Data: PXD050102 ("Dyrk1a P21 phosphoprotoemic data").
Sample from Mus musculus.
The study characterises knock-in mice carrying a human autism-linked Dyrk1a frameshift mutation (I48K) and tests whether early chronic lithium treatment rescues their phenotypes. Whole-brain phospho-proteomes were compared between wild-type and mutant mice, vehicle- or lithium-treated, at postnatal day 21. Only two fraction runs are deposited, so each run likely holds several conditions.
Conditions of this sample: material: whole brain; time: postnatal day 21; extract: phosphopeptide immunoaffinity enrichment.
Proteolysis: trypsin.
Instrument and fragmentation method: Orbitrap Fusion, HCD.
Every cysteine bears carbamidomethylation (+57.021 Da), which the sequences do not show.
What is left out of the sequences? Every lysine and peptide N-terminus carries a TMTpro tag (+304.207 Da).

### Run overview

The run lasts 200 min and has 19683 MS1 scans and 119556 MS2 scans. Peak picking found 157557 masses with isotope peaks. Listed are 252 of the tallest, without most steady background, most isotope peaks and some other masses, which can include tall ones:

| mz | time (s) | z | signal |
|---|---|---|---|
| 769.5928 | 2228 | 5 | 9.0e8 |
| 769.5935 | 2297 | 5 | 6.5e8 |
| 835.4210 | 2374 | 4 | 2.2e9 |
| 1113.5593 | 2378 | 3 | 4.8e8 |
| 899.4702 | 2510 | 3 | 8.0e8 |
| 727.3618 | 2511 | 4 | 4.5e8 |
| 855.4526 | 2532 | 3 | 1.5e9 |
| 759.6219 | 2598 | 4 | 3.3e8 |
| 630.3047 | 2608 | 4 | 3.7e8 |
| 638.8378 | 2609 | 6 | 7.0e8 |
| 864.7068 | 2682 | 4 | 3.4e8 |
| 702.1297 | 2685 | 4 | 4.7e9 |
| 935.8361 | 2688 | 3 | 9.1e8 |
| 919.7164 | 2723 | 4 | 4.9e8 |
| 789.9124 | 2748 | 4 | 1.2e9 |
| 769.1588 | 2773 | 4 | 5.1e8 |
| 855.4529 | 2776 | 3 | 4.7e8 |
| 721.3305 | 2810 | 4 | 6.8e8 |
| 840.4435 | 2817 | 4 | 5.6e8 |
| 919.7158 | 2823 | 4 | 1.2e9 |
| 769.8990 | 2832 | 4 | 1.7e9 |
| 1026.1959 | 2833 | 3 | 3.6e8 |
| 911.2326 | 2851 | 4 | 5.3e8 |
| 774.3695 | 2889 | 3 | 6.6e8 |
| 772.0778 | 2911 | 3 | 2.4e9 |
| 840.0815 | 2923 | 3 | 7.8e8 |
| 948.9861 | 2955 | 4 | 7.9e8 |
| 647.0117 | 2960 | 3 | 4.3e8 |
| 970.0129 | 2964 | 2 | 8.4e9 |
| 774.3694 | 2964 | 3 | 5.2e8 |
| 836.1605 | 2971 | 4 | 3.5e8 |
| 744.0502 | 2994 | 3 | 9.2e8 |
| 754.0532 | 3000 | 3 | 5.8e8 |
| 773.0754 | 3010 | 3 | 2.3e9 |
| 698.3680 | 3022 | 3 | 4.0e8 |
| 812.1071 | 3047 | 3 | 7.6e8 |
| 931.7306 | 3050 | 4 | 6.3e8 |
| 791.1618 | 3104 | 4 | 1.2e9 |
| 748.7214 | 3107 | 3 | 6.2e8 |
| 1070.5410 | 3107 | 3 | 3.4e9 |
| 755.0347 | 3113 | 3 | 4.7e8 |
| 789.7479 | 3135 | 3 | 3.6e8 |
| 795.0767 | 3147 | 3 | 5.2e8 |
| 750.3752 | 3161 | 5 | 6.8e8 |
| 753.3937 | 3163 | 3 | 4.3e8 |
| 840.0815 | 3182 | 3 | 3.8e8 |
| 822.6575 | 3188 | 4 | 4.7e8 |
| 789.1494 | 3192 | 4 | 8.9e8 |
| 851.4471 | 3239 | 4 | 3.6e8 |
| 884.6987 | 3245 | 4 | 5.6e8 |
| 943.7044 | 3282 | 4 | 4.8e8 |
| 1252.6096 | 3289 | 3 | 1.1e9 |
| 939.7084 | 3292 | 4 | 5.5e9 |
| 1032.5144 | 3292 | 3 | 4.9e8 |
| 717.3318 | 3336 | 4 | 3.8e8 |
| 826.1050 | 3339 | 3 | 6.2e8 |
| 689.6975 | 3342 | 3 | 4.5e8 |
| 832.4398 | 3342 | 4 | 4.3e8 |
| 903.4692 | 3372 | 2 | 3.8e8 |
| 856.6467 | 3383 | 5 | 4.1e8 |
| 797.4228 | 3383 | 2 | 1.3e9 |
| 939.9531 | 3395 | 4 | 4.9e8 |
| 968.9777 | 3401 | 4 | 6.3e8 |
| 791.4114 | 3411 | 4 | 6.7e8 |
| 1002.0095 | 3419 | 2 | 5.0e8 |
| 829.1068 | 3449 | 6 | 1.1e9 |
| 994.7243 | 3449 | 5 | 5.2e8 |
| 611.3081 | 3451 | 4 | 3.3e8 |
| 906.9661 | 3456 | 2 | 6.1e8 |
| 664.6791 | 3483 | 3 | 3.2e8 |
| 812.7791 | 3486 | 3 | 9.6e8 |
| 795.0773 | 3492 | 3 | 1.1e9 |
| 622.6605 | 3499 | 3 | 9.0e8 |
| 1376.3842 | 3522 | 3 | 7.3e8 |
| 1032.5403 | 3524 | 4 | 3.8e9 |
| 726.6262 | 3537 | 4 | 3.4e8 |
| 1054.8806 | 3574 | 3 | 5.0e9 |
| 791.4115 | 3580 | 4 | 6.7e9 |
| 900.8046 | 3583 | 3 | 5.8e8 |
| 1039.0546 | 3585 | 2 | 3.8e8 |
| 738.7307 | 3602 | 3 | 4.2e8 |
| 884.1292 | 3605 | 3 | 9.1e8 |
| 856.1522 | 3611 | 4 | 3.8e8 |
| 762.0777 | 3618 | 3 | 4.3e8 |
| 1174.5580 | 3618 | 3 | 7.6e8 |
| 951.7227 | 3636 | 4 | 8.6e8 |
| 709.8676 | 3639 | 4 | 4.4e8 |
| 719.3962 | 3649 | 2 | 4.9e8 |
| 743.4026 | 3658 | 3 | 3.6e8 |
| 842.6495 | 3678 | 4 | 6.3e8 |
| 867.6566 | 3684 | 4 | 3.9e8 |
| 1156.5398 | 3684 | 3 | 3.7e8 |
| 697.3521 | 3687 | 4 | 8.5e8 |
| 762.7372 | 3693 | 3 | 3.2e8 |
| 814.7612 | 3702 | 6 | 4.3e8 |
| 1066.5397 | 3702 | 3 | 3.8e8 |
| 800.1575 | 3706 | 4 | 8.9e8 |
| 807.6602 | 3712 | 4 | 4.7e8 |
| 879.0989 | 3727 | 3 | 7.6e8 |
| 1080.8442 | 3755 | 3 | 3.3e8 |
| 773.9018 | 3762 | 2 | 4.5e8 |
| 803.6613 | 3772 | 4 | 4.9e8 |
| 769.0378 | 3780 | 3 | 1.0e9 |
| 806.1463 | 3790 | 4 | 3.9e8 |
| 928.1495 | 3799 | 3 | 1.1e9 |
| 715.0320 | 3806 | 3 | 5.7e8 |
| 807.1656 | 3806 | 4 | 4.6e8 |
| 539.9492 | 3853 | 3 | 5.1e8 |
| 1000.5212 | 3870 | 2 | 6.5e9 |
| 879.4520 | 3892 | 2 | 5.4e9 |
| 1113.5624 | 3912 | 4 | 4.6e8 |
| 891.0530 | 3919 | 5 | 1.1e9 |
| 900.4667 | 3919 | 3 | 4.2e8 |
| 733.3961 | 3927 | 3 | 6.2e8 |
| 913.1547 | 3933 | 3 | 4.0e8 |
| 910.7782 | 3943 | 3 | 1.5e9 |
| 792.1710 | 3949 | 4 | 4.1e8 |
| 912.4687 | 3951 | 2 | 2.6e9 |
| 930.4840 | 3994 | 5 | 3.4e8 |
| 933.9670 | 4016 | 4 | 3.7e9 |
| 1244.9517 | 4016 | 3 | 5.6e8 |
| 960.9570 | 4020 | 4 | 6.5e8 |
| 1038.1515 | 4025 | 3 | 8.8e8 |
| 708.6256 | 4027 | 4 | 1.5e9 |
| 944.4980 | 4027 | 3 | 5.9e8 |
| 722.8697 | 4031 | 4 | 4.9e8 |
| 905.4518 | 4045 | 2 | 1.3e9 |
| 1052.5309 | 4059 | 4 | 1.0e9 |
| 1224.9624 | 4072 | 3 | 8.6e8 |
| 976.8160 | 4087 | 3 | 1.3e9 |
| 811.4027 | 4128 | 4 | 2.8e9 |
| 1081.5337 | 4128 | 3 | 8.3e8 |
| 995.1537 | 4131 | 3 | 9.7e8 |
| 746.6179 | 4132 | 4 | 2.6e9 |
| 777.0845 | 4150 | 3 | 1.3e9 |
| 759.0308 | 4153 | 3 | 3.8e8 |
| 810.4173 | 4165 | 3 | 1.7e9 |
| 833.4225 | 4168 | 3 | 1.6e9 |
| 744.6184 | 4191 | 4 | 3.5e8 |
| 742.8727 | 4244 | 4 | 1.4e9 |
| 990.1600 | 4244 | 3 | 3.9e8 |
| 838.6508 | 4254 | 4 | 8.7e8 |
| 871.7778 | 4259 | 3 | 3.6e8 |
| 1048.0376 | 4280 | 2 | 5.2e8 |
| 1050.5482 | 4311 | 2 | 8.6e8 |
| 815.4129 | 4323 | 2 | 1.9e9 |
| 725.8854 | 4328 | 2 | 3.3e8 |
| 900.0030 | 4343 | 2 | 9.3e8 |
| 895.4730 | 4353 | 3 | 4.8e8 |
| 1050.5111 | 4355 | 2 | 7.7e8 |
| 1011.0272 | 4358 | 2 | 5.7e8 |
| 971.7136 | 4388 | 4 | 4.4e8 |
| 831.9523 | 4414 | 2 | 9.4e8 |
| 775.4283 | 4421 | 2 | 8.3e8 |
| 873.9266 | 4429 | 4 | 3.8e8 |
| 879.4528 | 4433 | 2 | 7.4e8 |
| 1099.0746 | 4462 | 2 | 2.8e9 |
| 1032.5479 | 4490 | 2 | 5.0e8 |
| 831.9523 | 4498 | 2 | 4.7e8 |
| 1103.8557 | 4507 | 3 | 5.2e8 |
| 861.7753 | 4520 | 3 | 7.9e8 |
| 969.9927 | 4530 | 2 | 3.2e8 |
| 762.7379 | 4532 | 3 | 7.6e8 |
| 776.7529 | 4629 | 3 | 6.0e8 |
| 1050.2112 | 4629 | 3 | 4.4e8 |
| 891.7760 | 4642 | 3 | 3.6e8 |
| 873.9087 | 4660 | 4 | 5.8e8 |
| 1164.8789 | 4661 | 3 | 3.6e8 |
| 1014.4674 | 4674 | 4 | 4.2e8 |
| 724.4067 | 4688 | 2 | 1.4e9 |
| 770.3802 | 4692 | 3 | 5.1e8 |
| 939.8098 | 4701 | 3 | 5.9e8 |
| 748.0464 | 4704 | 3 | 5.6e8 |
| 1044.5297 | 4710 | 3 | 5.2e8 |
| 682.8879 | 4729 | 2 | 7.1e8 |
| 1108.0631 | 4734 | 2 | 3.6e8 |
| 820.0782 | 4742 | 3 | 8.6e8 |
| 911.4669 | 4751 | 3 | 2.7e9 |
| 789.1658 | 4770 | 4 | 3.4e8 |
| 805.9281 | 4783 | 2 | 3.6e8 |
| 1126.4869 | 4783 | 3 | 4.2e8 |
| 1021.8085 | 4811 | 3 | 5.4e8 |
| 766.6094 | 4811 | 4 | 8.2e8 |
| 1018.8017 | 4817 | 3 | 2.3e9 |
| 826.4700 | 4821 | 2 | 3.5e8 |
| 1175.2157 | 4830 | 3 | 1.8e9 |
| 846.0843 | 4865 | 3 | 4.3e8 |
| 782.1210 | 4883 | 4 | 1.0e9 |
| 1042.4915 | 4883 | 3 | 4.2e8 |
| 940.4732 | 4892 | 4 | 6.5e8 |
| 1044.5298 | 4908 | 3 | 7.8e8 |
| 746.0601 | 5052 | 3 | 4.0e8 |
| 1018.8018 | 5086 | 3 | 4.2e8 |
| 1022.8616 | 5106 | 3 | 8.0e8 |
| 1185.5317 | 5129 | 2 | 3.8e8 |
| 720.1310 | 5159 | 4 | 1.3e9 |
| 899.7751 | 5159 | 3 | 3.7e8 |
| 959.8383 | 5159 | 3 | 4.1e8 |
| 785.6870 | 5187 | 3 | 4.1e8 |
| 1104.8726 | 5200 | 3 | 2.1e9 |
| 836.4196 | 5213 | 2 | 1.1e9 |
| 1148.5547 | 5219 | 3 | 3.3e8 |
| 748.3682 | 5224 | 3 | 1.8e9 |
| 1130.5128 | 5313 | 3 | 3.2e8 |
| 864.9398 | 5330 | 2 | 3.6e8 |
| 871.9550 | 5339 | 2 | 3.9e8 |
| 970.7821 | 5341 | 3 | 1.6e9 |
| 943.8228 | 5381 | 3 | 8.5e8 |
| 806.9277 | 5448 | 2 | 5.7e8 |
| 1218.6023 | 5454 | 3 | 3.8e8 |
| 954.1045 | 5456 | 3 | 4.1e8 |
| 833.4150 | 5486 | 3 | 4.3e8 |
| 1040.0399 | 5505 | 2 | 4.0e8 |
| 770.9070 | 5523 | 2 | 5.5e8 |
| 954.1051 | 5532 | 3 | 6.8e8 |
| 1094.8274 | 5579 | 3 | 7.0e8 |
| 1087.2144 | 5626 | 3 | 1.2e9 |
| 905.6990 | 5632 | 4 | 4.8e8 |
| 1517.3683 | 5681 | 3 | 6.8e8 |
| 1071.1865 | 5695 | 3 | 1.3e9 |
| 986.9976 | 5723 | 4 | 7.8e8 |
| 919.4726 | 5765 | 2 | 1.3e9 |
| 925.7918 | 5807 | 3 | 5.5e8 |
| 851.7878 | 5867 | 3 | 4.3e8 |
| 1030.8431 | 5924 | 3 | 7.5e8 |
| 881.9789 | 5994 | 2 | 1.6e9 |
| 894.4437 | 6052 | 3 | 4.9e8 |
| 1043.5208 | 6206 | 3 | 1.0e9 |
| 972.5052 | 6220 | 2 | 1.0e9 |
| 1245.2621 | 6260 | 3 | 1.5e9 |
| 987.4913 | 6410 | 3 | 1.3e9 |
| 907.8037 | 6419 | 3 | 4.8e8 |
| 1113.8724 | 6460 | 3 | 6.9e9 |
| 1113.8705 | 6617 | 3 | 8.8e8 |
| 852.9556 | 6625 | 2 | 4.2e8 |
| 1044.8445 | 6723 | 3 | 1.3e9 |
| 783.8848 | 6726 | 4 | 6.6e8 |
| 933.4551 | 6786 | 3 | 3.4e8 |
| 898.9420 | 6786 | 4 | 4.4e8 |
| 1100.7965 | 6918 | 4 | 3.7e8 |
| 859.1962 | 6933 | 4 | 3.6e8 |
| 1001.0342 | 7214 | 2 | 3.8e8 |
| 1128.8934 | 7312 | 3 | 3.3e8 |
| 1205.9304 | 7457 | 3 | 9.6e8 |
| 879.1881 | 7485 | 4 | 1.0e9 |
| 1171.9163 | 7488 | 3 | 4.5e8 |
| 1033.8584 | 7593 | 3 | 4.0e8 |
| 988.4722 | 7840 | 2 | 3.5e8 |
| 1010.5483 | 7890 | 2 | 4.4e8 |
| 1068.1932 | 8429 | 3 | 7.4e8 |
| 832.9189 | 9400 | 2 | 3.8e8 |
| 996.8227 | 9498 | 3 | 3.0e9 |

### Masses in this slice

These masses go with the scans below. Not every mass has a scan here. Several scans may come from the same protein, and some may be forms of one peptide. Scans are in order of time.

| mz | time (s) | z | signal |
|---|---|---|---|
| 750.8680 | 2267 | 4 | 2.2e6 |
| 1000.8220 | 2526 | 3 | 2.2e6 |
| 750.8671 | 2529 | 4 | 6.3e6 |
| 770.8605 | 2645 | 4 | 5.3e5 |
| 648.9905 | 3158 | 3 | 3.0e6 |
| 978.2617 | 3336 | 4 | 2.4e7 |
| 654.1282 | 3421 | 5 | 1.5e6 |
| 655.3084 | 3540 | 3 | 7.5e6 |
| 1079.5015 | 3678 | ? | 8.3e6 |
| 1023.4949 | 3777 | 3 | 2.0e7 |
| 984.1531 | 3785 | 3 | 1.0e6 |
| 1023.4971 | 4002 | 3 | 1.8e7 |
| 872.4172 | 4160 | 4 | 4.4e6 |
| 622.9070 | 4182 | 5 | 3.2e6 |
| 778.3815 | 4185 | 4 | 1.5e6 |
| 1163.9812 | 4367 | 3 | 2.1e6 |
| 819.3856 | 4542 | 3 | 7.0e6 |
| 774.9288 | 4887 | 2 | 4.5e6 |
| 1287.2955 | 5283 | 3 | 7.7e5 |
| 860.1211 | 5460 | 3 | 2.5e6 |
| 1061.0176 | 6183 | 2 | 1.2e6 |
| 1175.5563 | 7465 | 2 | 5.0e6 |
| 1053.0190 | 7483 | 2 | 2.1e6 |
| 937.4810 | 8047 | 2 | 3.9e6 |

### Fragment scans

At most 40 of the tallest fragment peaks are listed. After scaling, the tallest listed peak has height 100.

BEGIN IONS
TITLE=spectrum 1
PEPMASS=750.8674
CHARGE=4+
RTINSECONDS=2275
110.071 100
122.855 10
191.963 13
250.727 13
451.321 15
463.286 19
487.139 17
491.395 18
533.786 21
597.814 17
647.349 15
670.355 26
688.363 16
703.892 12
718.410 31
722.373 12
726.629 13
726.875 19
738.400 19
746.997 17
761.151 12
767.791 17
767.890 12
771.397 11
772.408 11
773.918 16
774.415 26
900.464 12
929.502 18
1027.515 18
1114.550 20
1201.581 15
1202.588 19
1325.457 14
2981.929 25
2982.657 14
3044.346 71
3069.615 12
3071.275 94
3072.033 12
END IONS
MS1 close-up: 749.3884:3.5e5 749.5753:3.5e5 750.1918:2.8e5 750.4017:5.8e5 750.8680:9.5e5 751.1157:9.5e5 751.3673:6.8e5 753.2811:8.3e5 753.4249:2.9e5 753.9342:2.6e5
Fragment matches:
688.363 y6
463.286 b2
718.410 b5
929.502 b7
533.786 b8++
597.814 b10++
647.349 b11++
703.892 b12++
670.355 y6-H2O
771.397 y7-H3PO4
1027.515 y10-H3PO4
1114.550 y11-H3PO4
1201.581 y12-H3PO4
738.400 b13-H2O++
773.918 b14-H2O++
774.415 b14-NH3++
110.071 imm. H
1202.588 y12-H3PO4 iso1
Best match: SAPASPNHAGVLSAHSSGAQT[Phospho]PESLSR 75% or SAPASPNHAGVLSAHSSGAQTPES[Phospho]LSR 5% or SAPASPNHAGVLSAHSSGAQTPESLS[Phospho]R 5%

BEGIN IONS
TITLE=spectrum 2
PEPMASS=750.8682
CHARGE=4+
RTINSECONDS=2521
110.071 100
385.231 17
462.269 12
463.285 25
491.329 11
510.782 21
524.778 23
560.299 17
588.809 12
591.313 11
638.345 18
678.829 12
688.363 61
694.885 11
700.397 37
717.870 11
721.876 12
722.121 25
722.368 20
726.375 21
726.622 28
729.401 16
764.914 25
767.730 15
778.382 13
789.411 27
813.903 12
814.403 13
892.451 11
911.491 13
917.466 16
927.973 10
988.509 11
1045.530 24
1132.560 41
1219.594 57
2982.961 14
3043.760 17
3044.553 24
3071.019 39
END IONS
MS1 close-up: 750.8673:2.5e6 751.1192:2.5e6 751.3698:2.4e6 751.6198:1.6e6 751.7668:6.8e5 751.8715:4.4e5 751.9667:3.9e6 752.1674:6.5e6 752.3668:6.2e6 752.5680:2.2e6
Fragment matches:
462.269 y4
591.313 y5
688.363 y6
789.411 y7
917.466 y8
988.509 y9
1045.530 y10
1132.560 y11
1219.594 y12
678.829 y13++
814.403 y16++
892.451 y18++
927.973 y19++
463.285 b2
700.397 b5-H3PO4
911.491 b7-H3PO4
524.778 b8-H3PO4++
560.299 b9-H3PO4++
588.809 b10-H3PO4++
638.345 b11-H3PO4++
694.885 b12-H3PO4++
778.382 b13-H2O++
813.903 b14-H2O++
726.375 prec-H3PO4++++
110.071 imm. H
726.622 prec-H3PO4++++ iso1
Best match: SAPAS[Phospho]PNHAGVLSAHSSGAQTPESLSR 98%

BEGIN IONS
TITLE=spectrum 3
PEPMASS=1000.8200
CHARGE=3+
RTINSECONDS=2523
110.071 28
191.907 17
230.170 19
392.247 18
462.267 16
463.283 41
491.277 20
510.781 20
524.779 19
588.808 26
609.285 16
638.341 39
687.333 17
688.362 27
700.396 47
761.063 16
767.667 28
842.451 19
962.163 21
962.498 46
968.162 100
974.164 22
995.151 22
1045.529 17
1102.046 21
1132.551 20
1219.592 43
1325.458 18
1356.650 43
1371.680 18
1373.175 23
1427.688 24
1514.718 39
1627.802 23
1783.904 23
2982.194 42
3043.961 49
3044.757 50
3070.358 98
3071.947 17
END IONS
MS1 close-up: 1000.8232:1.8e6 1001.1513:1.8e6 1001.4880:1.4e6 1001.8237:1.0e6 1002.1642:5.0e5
The same neutral mass as scan 2, at another charge and at about the same time. Shared peaks include that scan's b2, y4, y6, y10, y11 and y12.
Fragment matches:
462.267 y4
688.362 y6
1045.529 y10
1132.551 y11
1219.592 y12
1356.650 y13
1427.688 y14
1514.718 y15
1627.802 y16
1783.904 y18
1102.046 y22++
392.247 b1
463.283 b2
609.285 b9++
687.333 b11++
700.396 b5-H3PO4
524.779 b8-H3PO4++
588.808 b10-H3PO4++
638.341 b11-H3PO4++
842.451 b15-H3PO4++
968.162 prec-H3PO4+++
995.151 prec-NH3+++
110.071 imm. H
Best match: SAPAS[Phospho]PNHAGVLSAHSSGAQTPESLSR 99%

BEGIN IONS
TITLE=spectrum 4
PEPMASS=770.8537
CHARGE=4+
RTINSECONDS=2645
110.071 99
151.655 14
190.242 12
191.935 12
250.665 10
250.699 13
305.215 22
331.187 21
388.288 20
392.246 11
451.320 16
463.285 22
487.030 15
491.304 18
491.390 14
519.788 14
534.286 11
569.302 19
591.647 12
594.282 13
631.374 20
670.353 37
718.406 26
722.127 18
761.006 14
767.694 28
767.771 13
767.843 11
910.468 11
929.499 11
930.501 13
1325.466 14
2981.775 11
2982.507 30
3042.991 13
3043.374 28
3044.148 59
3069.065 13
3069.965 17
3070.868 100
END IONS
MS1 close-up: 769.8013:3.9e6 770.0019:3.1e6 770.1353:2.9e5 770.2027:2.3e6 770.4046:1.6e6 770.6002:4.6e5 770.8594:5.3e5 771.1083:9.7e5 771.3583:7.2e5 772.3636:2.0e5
Fragment matches:
392.246 b1
463.285 b2
631.374 b4
718.406 b5
929.499 b7
569.302 b9++
670.353 y6-H3PO4
110.071 imm. H
305.215 intact tag
930.501 b7 iso1
Best match: SAPASPNHAGVLSAHSSGAQT[Phospho]PESLS[Phospho]R 20% or SAPASPNHAGVLSAHSSGAQT[Phospho]PES[Phospho]LSR 15% or SAPASPNHAGVLSAHS[Phospho]SGAQTPESLS[Phospho]R 10% or SAPASPNHAGVLSAHS[Phospho]SGAQTPES[Phospho]LSR 10% or something unlisted 45%

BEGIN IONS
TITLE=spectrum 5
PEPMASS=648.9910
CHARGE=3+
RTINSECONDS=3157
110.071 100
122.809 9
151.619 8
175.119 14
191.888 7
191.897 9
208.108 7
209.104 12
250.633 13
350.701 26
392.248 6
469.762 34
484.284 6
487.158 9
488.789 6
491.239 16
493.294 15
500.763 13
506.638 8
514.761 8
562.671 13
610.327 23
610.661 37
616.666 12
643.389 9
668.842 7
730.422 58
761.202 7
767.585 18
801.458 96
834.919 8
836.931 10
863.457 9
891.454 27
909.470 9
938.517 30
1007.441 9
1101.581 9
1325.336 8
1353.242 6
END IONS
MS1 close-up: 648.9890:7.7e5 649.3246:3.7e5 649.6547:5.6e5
Fragment matches:
175.119 y1
643.389 y5
730.422 y6
801.458 y7
938.517 y8
469.762 y8++
1101.581 y9
392.248 b1
493.294 b2
1007.441 b6
909.470 b6-H3PO4
836.931 b13-H3PO4++
209.104 int HA
110.071 imm. H
Best match: STSS[Phospho]PYHASNLLQR 70% or STS[Phospho]SPYHASNLLQR 30%

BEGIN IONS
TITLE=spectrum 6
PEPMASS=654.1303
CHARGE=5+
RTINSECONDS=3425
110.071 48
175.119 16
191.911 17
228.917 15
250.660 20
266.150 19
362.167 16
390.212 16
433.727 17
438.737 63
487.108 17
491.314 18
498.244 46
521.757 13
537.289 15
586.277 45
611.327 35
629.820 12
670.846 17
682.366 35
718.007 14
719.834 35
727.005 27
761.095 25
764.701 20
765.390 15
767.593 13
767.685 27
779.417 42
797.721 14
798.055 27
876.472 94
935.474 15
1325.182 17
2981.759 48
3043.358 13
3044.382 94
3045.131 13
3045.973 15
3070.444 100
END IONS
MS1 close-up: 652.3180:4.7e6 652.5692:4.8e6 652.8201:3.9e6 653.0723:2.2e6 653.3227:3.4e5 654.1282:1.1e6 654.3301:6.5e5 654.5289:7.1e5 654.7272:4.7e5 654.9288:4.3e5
Fragment matches:
175.119 y1
498.244 y4
611.327 y5
682.366 y6
779.417 y7
390.212 y7++
876.472 y8
438.737 y8++
521.757 b5++
586.277 b6++
727.005 b15+++
764.701 b16+++
797.721 b17+++
537.289 b6-H3PO4++
719.834 b9-H2O++
266.150 int PPA
110.071 imm. H
798.055 b17+++ iso1
Best match: RRES[Phospho]EEPTSPQSLCHLVPPALGHER 90%

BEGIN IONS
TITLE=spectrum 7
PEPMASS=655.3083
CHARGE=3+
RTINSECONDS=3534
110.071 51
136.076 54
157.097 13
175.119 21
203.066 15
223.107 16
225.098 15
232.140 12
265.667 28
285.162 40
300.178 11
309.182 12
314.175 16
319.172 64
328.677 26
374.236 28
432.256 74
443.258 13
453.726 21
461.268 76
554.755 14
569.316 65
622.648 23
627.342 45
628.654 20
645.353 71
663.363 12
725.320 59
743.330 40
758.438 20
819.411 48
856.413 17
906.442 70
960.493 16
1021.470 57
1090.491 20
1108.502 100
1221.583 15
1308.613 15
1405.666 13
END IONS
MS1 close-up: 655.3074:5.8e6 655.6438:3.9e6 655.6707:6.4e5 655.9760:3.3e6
Fragment matches:
175.119 y1
232.140 y2
319.172 y3
432.256 y4
569.316 y5
285.162 y5++
328.677 y6++
819.411 y7
906.442 y8
453.726 y8++
1021.470 y9
1108.502 y10
554.755 y10++
1221.583 y11
1308.613 y12
1405.666 y13
743.330 b4
856.413 b5
1090.491 y10-H2O
461.268 b2-H3PO4
645.353 b4-H3PO4
725.320 b4-H2O
758.438 b5-H3PO4
960.493 b7-H3PO4
622.648 prec-H3PO4+++
203.066 int SD
225.098 int SH
110.071 imm. H
136.076 imm. Y
Best match: S[Phospho]SPSLSDSYSHLSGR 90%

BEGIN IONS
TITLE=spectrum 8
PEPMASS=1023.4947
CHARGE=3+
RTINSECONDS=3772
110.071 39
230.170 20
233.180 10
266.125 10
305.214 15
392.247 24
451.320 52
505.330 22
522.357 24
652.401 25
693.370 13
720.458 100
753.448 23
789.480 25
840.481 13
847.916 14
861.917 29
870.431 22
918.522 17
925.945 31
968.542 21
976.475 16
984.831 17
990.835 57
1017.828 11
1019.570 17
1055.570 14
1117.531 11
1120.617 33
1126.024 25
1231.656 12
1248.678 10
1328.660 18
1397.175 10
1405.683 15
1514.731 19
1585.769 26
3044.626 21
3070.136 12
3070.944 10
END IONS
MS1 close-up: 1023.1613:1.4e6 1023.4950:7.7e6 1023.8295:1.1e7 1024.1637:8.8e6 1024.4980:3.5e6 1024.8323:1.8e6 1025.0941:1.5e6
Fragment matches:
451.320 y1
522.357 y2
720.458 y4
392.247 b1
505.330 b2
652.401 b3
753.448 b4
840.481 b5
968.542 b6
1055.570 b7
1328.660 b10
1514.731 b12
1585.769 b13
861.917 b14++
925.945 b15++
976.475 b16++
789.480 y5-H3PO4
870.431 y5-NH3
918.522 y6-H3PO4
1019.570 y7-H3PO4
1120.617 y8-H3PO4
1248.678 y9-H3PO4
693.370 y10-H3PO4++
1126.024 b19-H3PO4++
990.835 prec-H3PO4+++
1017.828 prec-NH3+++
266.125 int HQ
110.071 imm. H
305.214 intact tag
Best match: SLFTSQSSGEGEAHQTTES[Phospho]PTAK 99%

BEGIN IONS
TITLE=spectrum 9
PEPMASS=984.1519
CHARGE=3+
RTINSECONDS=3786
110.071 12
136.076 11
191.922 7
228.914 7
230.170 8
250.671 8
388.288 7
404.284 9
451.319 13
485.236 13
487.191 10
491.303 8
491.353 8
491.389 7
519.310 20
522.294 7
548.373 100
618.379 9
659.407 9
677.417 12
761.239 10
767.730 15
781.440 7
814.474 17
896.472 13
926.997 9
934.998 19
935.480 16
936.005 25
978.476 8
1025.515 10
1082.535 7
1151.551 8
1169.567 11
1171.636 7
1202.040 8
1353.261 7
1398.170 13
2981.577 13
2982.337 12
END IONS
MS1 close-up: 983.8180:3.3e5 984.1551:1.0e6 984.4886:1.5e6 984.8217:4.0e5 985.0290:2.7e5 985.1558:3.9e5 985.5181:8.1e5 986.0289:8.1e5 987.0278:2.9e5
Fragment matches:
451.319 y1
548.373 y2
677.417 y3
814.474 y4
522.294 y6++
1171.636 y7
404.284 b1
519.310 b2
618.379 b3
781.440 b4
896.472 b5
1025.515 b6
1082.535 b7
1169.567 b8
1202.040 b18++
659.407 y3-H2O
1151.551 b8-H2O
978.476 prec-NH3+++
110.071 imm. H
136.076 imm. Y
Best match: VDVYDEGSYTCSVQTQHEPK 99%

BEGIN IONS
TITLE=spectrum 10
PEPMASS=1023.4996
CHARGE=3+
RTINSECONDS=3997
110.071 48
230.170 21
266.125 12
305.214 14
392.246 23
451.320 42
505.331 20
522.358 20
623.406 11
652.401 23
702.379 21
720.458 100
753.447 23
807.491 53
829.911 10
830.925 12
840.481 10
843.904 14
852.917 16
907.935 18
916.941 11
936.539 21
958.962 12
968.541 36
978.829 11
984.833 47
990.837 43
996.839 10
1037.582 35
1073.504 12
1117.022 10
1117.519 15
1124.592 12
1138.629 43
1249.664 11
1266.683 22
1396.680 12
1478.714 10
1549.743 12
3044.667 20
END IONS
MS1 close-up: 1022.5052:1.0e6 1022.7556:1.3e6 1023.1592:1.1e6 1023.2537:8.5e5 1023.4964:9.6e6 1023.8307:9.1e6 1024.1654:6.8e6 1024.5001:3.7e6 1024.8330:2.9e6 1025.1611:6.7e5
Same precursor as scan 8, but 4 min later. A modification may sit on another residue here, which would move the fragments between the two sites. Recurring here: that scan's b2, b3, b4, b5, b6, y1, y2 and y4.
Fragment matches:
451.320 y1
522.358 y2
623.406 y3
720.458 y4
807.491 y5
936.539 y6
1037.582 y7
1138.629 y8
1266.683 y9
702.379 y10++
830.925 y13++
392.246 b1
505.331 b2
652.401 b3
753.447 b4
840.481 b5
968.541 b6
1249.664 y9-NH3
1124.592 b8-H3PO4
852.917 b14-H3PO4++
916.941 b15-H3PO4++
990.837 prec-H3PO4+++
266.125 int HQ
110.071 imm. H
305.214 intact tag
Best match: SLFTSQSS[Phospho]GEGEAHQTTESPTAK 60% or SLFTSQS[Phospho]SGEGEAHQTTESPTAK 35%

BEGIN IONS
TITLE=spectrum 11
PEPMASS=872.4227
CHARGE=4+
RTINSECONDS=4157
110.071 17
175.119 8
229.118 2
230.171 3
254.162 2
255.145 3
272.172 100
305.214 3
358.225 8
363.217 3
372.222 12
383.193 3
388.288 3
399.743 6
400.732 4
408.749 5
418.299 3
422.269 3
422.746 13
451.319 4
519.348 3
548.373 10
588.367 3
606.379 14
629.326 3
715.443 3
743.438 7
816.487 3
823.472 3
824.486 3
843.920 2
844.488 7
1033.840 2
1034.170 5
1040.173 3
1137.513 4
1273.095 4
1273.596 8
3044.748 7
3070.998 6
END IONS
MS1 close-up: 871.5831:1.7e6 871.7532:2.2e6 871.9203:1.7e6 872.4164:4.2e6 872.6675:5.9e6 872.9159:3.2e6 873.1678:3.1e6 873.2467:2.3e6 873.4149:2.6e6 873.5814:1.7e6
Fragment matches:
175.119 y1
272.172 y2
629.326 y5
418.299 b1
519.348 b2
606.379 b3
743.438 b4
372.222 b4++
844.488 b5
422.746 b5++
254.162 y2-H2O
255.145 y2-NH3
1273.095 y20-H3PO4++
588.367 b3-H2O
363.217 b4-H2O++
715.443 a4
816.487 a5
229.118 int LD
383.193 int PGLD
110.071 imm. H
305.214 intact tag
1273.596 y20-H3PO4++ iso1
Best match: LTSHTPGLDDEKEAS[Phospho]ENETDIEDPR 55% or LTSHTPGLDDEKEASENET[Phospho]DIEDPR 30%

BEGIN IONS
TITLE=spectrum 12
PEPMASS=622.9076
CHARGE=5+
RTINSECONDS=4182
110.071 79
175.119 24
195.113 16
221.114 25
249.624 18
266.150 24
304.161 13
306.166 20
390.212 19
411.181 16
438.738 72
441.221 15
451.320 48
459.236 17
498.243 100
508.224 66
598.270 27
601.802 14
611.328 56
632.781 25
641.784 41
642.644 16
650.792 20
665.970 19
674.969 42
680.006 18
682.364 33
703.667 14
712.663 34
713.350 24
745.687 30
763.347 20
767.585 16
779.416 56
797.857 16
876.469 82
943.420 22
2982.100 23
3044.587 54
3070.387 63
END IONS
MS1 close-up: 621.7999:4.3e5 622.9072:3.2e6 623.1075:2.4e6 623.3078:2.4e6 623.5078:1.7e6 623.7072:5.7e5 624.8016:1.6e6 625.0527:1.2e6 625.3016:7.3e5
Against scan 6, this peptide measures about 156.11 Da lighter. The peaks in common include scan 6's y1, y4, y5, y6, y7, y7++, y8 and y8++. Shifted by that mass, divided by the ion's charge: that scan's b6++ to 508.224 (b5++ here), b15+++ to 674.969 (b14+++ here), b16+++ to 712.663 (b15+++ here), b17+++ to 745.687 (b16+++ here).
Fragment matches:
175.119 y1
304.161 y2
441.221 y3
221.114 y3++
498.243 y4
249.624 y4++
611.328 y5
306.166 y5++
682.364 y6
779.416 y7
390.212 y7++
876.469 y8
438.738 y8++
508.224 b5++
650.792 b8++
763.347 b10++
943.420 b13++
674.969 b14+++
712.663 b15+++
745.687 b16+++
459.236 b5-H3PO4++
598.270 b7-H2O++
601.802 b8-H3PO4++
641.784 b8-H2O++
797.857 b11-H2O++
195.113 int PP
266.150 int PPA
411.181 int LCH
110.071 imm. H
Best match: RES[Phospho]EEPTSPQSLCHLVPPALGHER 98%

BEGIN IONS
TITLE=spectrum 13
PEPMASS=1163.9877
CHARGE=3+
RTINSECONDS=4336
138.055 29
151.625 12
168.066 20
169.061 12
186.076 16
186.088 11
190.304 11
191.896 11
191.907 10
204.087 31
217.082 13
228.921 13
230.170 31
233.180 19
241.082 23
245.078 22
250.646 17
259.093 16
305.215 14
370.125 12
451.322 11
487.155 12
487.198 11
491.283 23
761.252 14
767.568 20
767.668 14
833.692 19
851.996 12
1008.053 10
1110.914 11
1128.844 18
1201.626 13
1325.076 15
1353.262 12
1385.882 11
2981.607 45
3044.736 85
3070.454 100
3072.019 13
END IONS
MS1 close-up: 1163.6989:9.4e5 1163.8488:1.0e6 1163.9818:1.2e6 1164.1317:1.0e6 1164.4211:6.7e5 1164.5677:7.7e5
Fragment matches: none made
Best match: no reliable match

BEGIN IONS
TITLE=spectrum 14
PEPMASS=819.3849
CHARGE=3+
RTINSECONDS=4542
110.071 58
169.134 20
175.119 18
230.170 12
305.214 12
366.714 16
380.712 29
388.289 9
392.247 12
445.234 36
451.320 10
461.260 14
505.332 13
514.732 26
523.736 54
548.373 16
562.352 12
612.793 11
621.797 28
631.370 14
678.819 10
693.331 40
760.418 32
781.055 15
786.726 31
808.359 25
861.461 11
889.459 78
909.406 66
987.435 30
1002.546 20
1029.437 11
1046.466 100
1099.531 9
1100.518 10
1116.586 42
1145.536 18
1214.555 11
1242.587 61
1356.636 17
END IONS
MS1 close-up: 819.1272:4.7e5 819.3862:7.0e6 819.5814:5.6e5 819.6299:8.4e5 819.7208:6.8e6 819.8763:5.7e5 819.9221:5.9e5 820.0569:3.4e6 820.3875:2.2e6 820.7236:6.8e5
Fragment matches:
175.119 y1
693.331 y5
808.359 y6
909.406 y7
1046.466 y8
523.736 y8++
1145.536 y9
1242.587 y10
621.797 y10++
1356.636 y11
678.819 y11++
392.247 b1
505.332 b2
562.352 b3
987.435 b6
1100.518 b7
1214.555 b8
1029.437 y8-NH3
514.732 y8-H2O++
612.793 y10-H2O++
631.370 b4-H3PO4
760.418 b5-H3PO4
889.459 b6-H3PO4
1002.546 b7-H3PO4
1116.586 b8-H3PO4
786.726 prec-H3PO4+++
110.071 imm. H
305.214 intact tag
Best match: SLGS[Phospho]EEINPVHTDNFQER 99%

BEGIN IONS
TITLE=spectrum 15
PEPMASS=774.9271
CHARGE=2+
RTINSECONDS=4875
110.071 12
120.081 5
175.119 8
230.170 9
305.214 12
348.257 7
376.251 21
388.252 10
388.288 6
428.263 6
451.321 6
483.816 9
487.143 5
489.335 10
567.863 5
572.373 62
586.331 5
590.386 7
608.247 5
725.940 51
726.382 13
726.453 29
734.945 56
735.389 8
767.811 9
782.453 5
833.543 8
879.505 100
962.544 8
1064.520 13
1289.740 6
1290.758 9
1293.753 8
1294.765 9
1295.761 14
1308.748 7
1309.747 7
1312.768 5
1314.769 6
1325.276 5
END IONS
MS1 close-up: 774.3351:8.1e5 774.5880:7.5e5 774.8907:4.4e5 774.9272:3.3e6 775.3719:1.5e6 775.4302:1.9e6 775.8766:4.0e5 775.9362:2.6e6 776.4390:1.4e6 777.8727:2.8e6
Fragment matches:
175.119 y1
428.263 y4
586.331 y6
782.453 y8
879.505 y9
376.251 b1
489.335 b2
962.544 y10-H3PO4
572.373 b3-H3PO4
348.257 a1
725.940 prec-H3PO4++
305.214 intact tag
Best match: AIT[Phospho]PPVASPVGR 99%

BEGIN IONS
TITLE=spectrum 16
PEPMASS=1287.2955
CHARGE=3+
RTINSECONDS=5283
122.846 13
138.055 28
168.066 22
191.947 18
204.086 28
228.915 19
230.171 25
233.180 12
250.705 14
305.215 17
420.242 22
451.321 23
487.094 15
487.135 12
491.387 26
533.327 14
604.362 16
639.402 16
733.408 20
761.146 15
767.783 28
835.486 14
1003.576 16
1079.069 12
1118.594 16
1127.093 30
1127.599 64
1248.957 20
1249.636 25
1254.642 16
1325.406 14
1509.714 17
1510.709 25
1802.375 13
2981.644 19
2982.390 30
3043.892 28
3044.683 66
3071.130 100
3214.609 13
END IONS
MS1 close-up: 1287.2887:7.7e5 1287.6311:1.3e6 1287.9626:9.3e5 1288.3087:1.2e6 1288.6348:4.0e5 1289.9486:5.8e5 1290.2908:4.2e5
Fragment matches:
451.321 y1
639.402 y3
1127.093 y15++
420.242 b1
533.327 b2
604.362 b3
733.408 b4
1118.594 y15-NH3++
1509.714 b11-H3PO4
1254.642 prec-H3PO4+++
305.215 intact tag
1127.599 y15++ iso1
1510.709 b11-H3PO4 iso1
Best match: DIAETESNFES[Phospho]PPGNNEEKDESLTSK 45% or DIAET[Phospho]ESNFESPPGNNEEKDESLTSK 25% or DIAETES[Phospho]NFESPPGNNEEKDESLTSK 20%

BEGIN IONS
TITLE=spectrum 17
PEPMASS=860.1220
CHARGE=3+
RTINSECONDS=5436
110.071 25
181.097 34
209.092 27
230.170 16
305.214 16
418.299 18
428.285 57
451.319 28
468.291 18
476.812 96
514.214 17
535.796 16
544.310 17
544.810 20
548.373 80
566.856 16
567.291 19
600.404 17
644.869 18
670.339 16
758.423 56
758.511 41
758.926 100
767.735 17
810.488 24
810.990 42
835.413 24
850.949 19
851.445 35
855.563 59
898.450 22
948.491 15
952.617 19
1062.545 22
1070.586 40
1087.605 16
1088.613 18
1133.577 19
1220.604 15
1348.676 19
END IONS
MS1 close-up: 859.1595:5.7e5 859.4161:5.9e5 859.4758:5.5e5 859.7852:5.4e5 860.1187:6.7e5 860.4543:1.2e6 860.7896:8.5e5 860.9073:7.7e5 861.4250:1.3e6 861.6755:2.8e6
Fragment matches:
451.319 y1
548.373 y2
758.511 y4
855.563 y5
428.285 y5++
952.617 y6
476.812 y6++
835.413 b5
948.491 b6
1062.545 b7
1133.577 b8
1220.604 b9
1348.676 b10
566.856 y8-H3PO4++
305.214 intact tag
Best match: TDQEGLNASQPT[Phospho]PPPLPK 99%

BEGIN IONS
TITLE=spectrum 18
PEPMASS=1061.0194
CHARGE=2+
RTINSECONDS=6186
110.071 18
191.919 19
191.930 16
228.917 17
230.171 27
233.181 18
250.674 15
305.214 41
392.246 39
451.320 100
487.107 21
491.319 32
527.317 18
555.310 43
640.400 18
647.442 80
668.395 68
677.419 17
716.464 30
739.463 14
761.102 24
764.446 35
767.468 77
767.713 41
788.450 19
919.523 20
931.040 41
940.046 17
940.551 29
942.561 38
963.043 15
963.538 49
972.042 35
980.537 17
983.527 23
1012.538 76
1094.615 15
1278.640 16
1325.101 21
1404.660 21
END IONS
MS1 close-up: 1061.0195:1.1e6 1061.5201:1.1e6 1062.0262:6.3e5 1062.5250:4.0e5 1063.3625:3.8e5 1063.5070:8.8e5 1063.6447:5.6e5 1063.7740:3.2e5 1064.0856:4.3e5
Fragment matches:
451.320 y1
647.442 y3
392.246 b1
555.310 b2
668.395 b3
767.468 b4
716.464 y4-H3PO4
942.561 y6-H3PO4
983.527 b6-H3PO4
527.317 a2
640.400 a3
305.214 intact tag
Best match: SYIVM[Oxidation]S[Phospho]PES[Phospho]PVK 99%

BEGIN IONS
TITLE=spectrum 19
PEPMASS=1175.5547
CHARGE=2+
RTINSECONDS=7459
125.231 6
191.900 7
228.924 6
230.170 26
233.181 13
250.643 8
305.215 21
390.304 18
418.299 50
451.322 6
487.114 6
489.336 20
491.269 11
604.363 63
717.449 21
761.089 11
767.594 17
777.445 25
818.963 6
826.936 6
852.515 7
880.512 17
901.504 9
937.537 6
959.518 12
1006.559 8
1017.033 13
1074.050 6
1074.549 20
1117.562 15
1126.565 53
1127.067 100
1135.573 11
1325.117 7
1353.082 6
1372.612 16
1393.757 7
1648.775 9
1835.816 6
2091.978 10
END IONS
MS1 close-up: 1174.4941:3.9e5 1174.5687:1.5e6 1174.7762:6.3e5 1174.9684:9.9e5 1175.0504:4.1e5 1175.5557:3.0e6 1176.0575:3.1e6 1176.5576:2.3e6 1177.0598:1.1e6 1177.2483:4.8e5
Fragment matches:
418.299 b1
489.336 b2
604.363 b3
717.449 b4
880.512 b5
937.537 b6
1372.612 y10-H3PO4
1648.775 y12-H3PO4
1006.559 b7-H3PO4
777.445 b9-H3PO4++
901.504 b11-H3PO4++
1074.050 b14-H3PO4++
390.304 a1
852.515 a5
1126.565 prec-H3PO4++
305.215 intact tag
1127.067 prec-H3PO4++ iso1
Best match: LADLYGS[Phospho]KDTFDDDS 95%

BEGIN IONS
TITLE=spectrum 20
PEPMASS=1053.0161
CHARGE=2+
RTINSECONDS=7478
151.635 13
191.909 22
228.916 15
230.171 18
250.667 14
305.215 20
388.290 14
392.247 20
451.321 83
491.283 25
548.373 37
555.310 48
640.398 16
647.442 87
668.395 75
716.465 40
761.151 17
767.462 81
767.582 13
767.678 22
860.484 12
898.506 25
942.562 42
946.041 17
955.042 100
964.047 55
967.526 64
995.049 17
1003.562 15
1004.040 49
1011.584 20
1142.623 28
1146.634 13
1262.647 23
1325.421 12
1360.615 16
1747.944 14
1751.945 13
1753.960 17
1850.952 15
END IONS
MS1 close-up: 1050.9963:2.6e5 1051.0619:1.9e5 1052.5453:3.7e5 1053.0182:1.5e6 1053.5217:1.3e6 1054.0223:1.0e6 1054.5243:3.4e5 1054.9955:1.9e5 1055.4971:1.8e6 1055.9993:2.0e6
Relative to scan 18, the neutral mass is about 16.01 Da lighter. Shared peaks include scan 18's b1, b2, b3, b4, y1 and y3.
Fragment matches:
451.321 y1
647.442 y3
392.247 b1
555.310 b2
668.395 b3
767.462 b4
898.506 b5
716.465 y4-H3PO4
942.562 y6-H3PO4
967.526 b6-H3PO4
1360.615 b9-H3PO4
640.398 a3
1004.040 prec-H3PO4++
305.215 intact tag
Best match: SYIVMS[Phospho]PES[Phospho]PVK 99%

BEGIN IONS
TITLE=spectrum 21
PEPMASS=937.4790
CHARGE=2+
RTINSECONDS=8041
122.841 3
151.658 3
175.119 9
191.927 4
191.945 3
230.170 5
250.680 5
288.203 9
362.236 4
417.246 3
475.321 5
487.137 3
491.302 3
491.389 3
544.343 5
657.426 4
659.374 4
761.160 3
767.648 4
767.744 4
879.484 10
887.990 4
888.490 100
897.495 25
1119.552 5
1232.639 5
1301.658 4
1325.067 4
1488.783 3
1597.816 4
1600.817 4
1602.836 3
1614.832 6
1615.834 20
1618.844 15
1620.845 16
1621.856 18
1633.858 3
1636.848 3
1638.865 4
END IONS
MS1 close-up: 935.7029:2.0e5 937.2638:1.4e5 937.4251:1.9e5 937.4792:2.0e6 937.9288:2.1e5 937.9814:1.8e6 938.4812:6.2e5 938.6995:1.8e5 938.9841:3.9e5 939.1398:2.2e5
Fragment matches:
175.119 y1
288.203 y2
417.246 y3
659.374 y5
1119.552 y9
1232.639 y10
362.236 b1
475.321 b2
1301.658 y11-H3PO4
544.343 b3-H3PO4
657.426 b4-H3PO4
1488.783 b11-H3PO4
888.490 prec-H3PO4++
Best match: GLS[Phospho]LTETELEELR 99%

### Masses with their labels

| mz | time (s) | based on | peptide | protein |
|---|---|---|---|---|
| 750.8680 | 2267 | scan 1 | SAPASPNHAGVLSAHSSGAQT[Phospho]PESLSR (site uncertain) | Foxk2 |
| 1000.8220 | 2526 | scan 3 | SAPAS[Phospho]PNHAGVLSAHSSGAQTPESLSR | Foxk2 |
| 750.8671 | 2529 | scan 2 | SAPAS[Phospho]PNHAGVLSAHSSGAQTPESLSR | Foxk2 |
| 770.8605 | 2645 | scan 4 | SAPASPNHAGVLSAHSSGAQT[Phospho]PESLS[Phospho]R (only a guess) | Foxk2, if the peptide is right |
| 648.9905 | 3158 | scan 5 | STSS[Phospho]PYHASNLLQR (site uncertain) | Peak1 |
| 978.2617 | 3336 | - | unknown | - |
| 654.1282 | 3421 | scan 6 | RRES[Phospho]EEPTSPQSLCHLVPPALGHER | Syne2 |
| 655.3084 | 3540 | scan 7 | S[Phospho]SPSLSDSYSHLSGR | - |
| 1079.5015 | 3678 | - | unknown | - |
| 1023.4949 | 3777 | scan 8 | SLFTSQSSGEGEAHQTTES[Phospho]PTAK | Peak1 |
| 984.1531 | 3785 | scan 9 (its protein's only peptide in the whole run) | VDVYDEGSYTCSVQTQHEPK | Lsamp (rests on one peptide) |
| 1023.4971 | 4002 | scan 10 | SLFTSQSS[Phospho]GEGEAHQTTESPTAK (site uncertain) | Peak1 |
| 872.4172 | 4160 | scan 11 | LTSHTPGLDDEKEAS[Phospho]ENETDIEDPR (site uncertain) | Syne2 |
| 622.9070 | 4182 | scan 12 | RES[Phospho]EEPTSPQSLCHLVPPALGHER | Syne2 |
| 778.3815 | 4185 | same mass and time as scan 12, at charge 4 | RES[Phospho]EEPTSPQSLCHLVPPALGHER | Syne2 |
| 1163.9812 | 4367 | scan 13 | unknown | - |
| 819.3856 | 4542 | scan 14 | SLGS[Phospho]EEINPVHTDNFQER | Cx3cl1 |
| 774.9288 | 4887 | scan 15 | AIT[Phospho]PPVASPVGR | Trappc14 |
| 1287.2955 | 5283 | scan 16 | DIAETESNFES[Phospho]PPGNNEEKDESLTSK (site uncertain) | Peak1 |
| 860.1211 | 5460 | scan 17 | TDQEGLNASQPT[Phospho]PPPLPK | Peak1 |
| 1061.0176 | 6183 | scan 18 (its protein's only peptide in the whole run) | SYIVM[Oxidation]S[Phospho]PES[Phospho]PVK | Zbtb44 (rests on one peptide) |
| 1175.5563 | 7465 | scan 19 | LADLYGS[Phospho]KDTFDDDS | Cdh11 |
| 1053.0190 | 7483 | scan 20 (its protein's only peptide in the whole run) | SYIVMS[Phospho]PES[Phospho]PVK | Zbtb44 (rests on one peptide) |
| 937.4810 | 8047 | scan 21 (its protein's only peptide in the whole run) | GLS[Phospho]LTETELEELR | Ccdc136 (rests on one peptide) |

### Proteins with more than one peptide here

- Scans 5, 8, 10, 16 and 17: 4 peptides of Inactive tyrosine-protein kinase PEAK1 (Peak1, Q69Z38). These scans cover residues 380-405, 818-840, 874-887 and 1130-1147 of its 1735 residues.
- Scans 6, 11 and 12: 3 peptides of Nesprin-2 (Syne2, Q6ZWQ0). These scans cover residues 6334-6358 and 6368-6392 of its 6874 residues.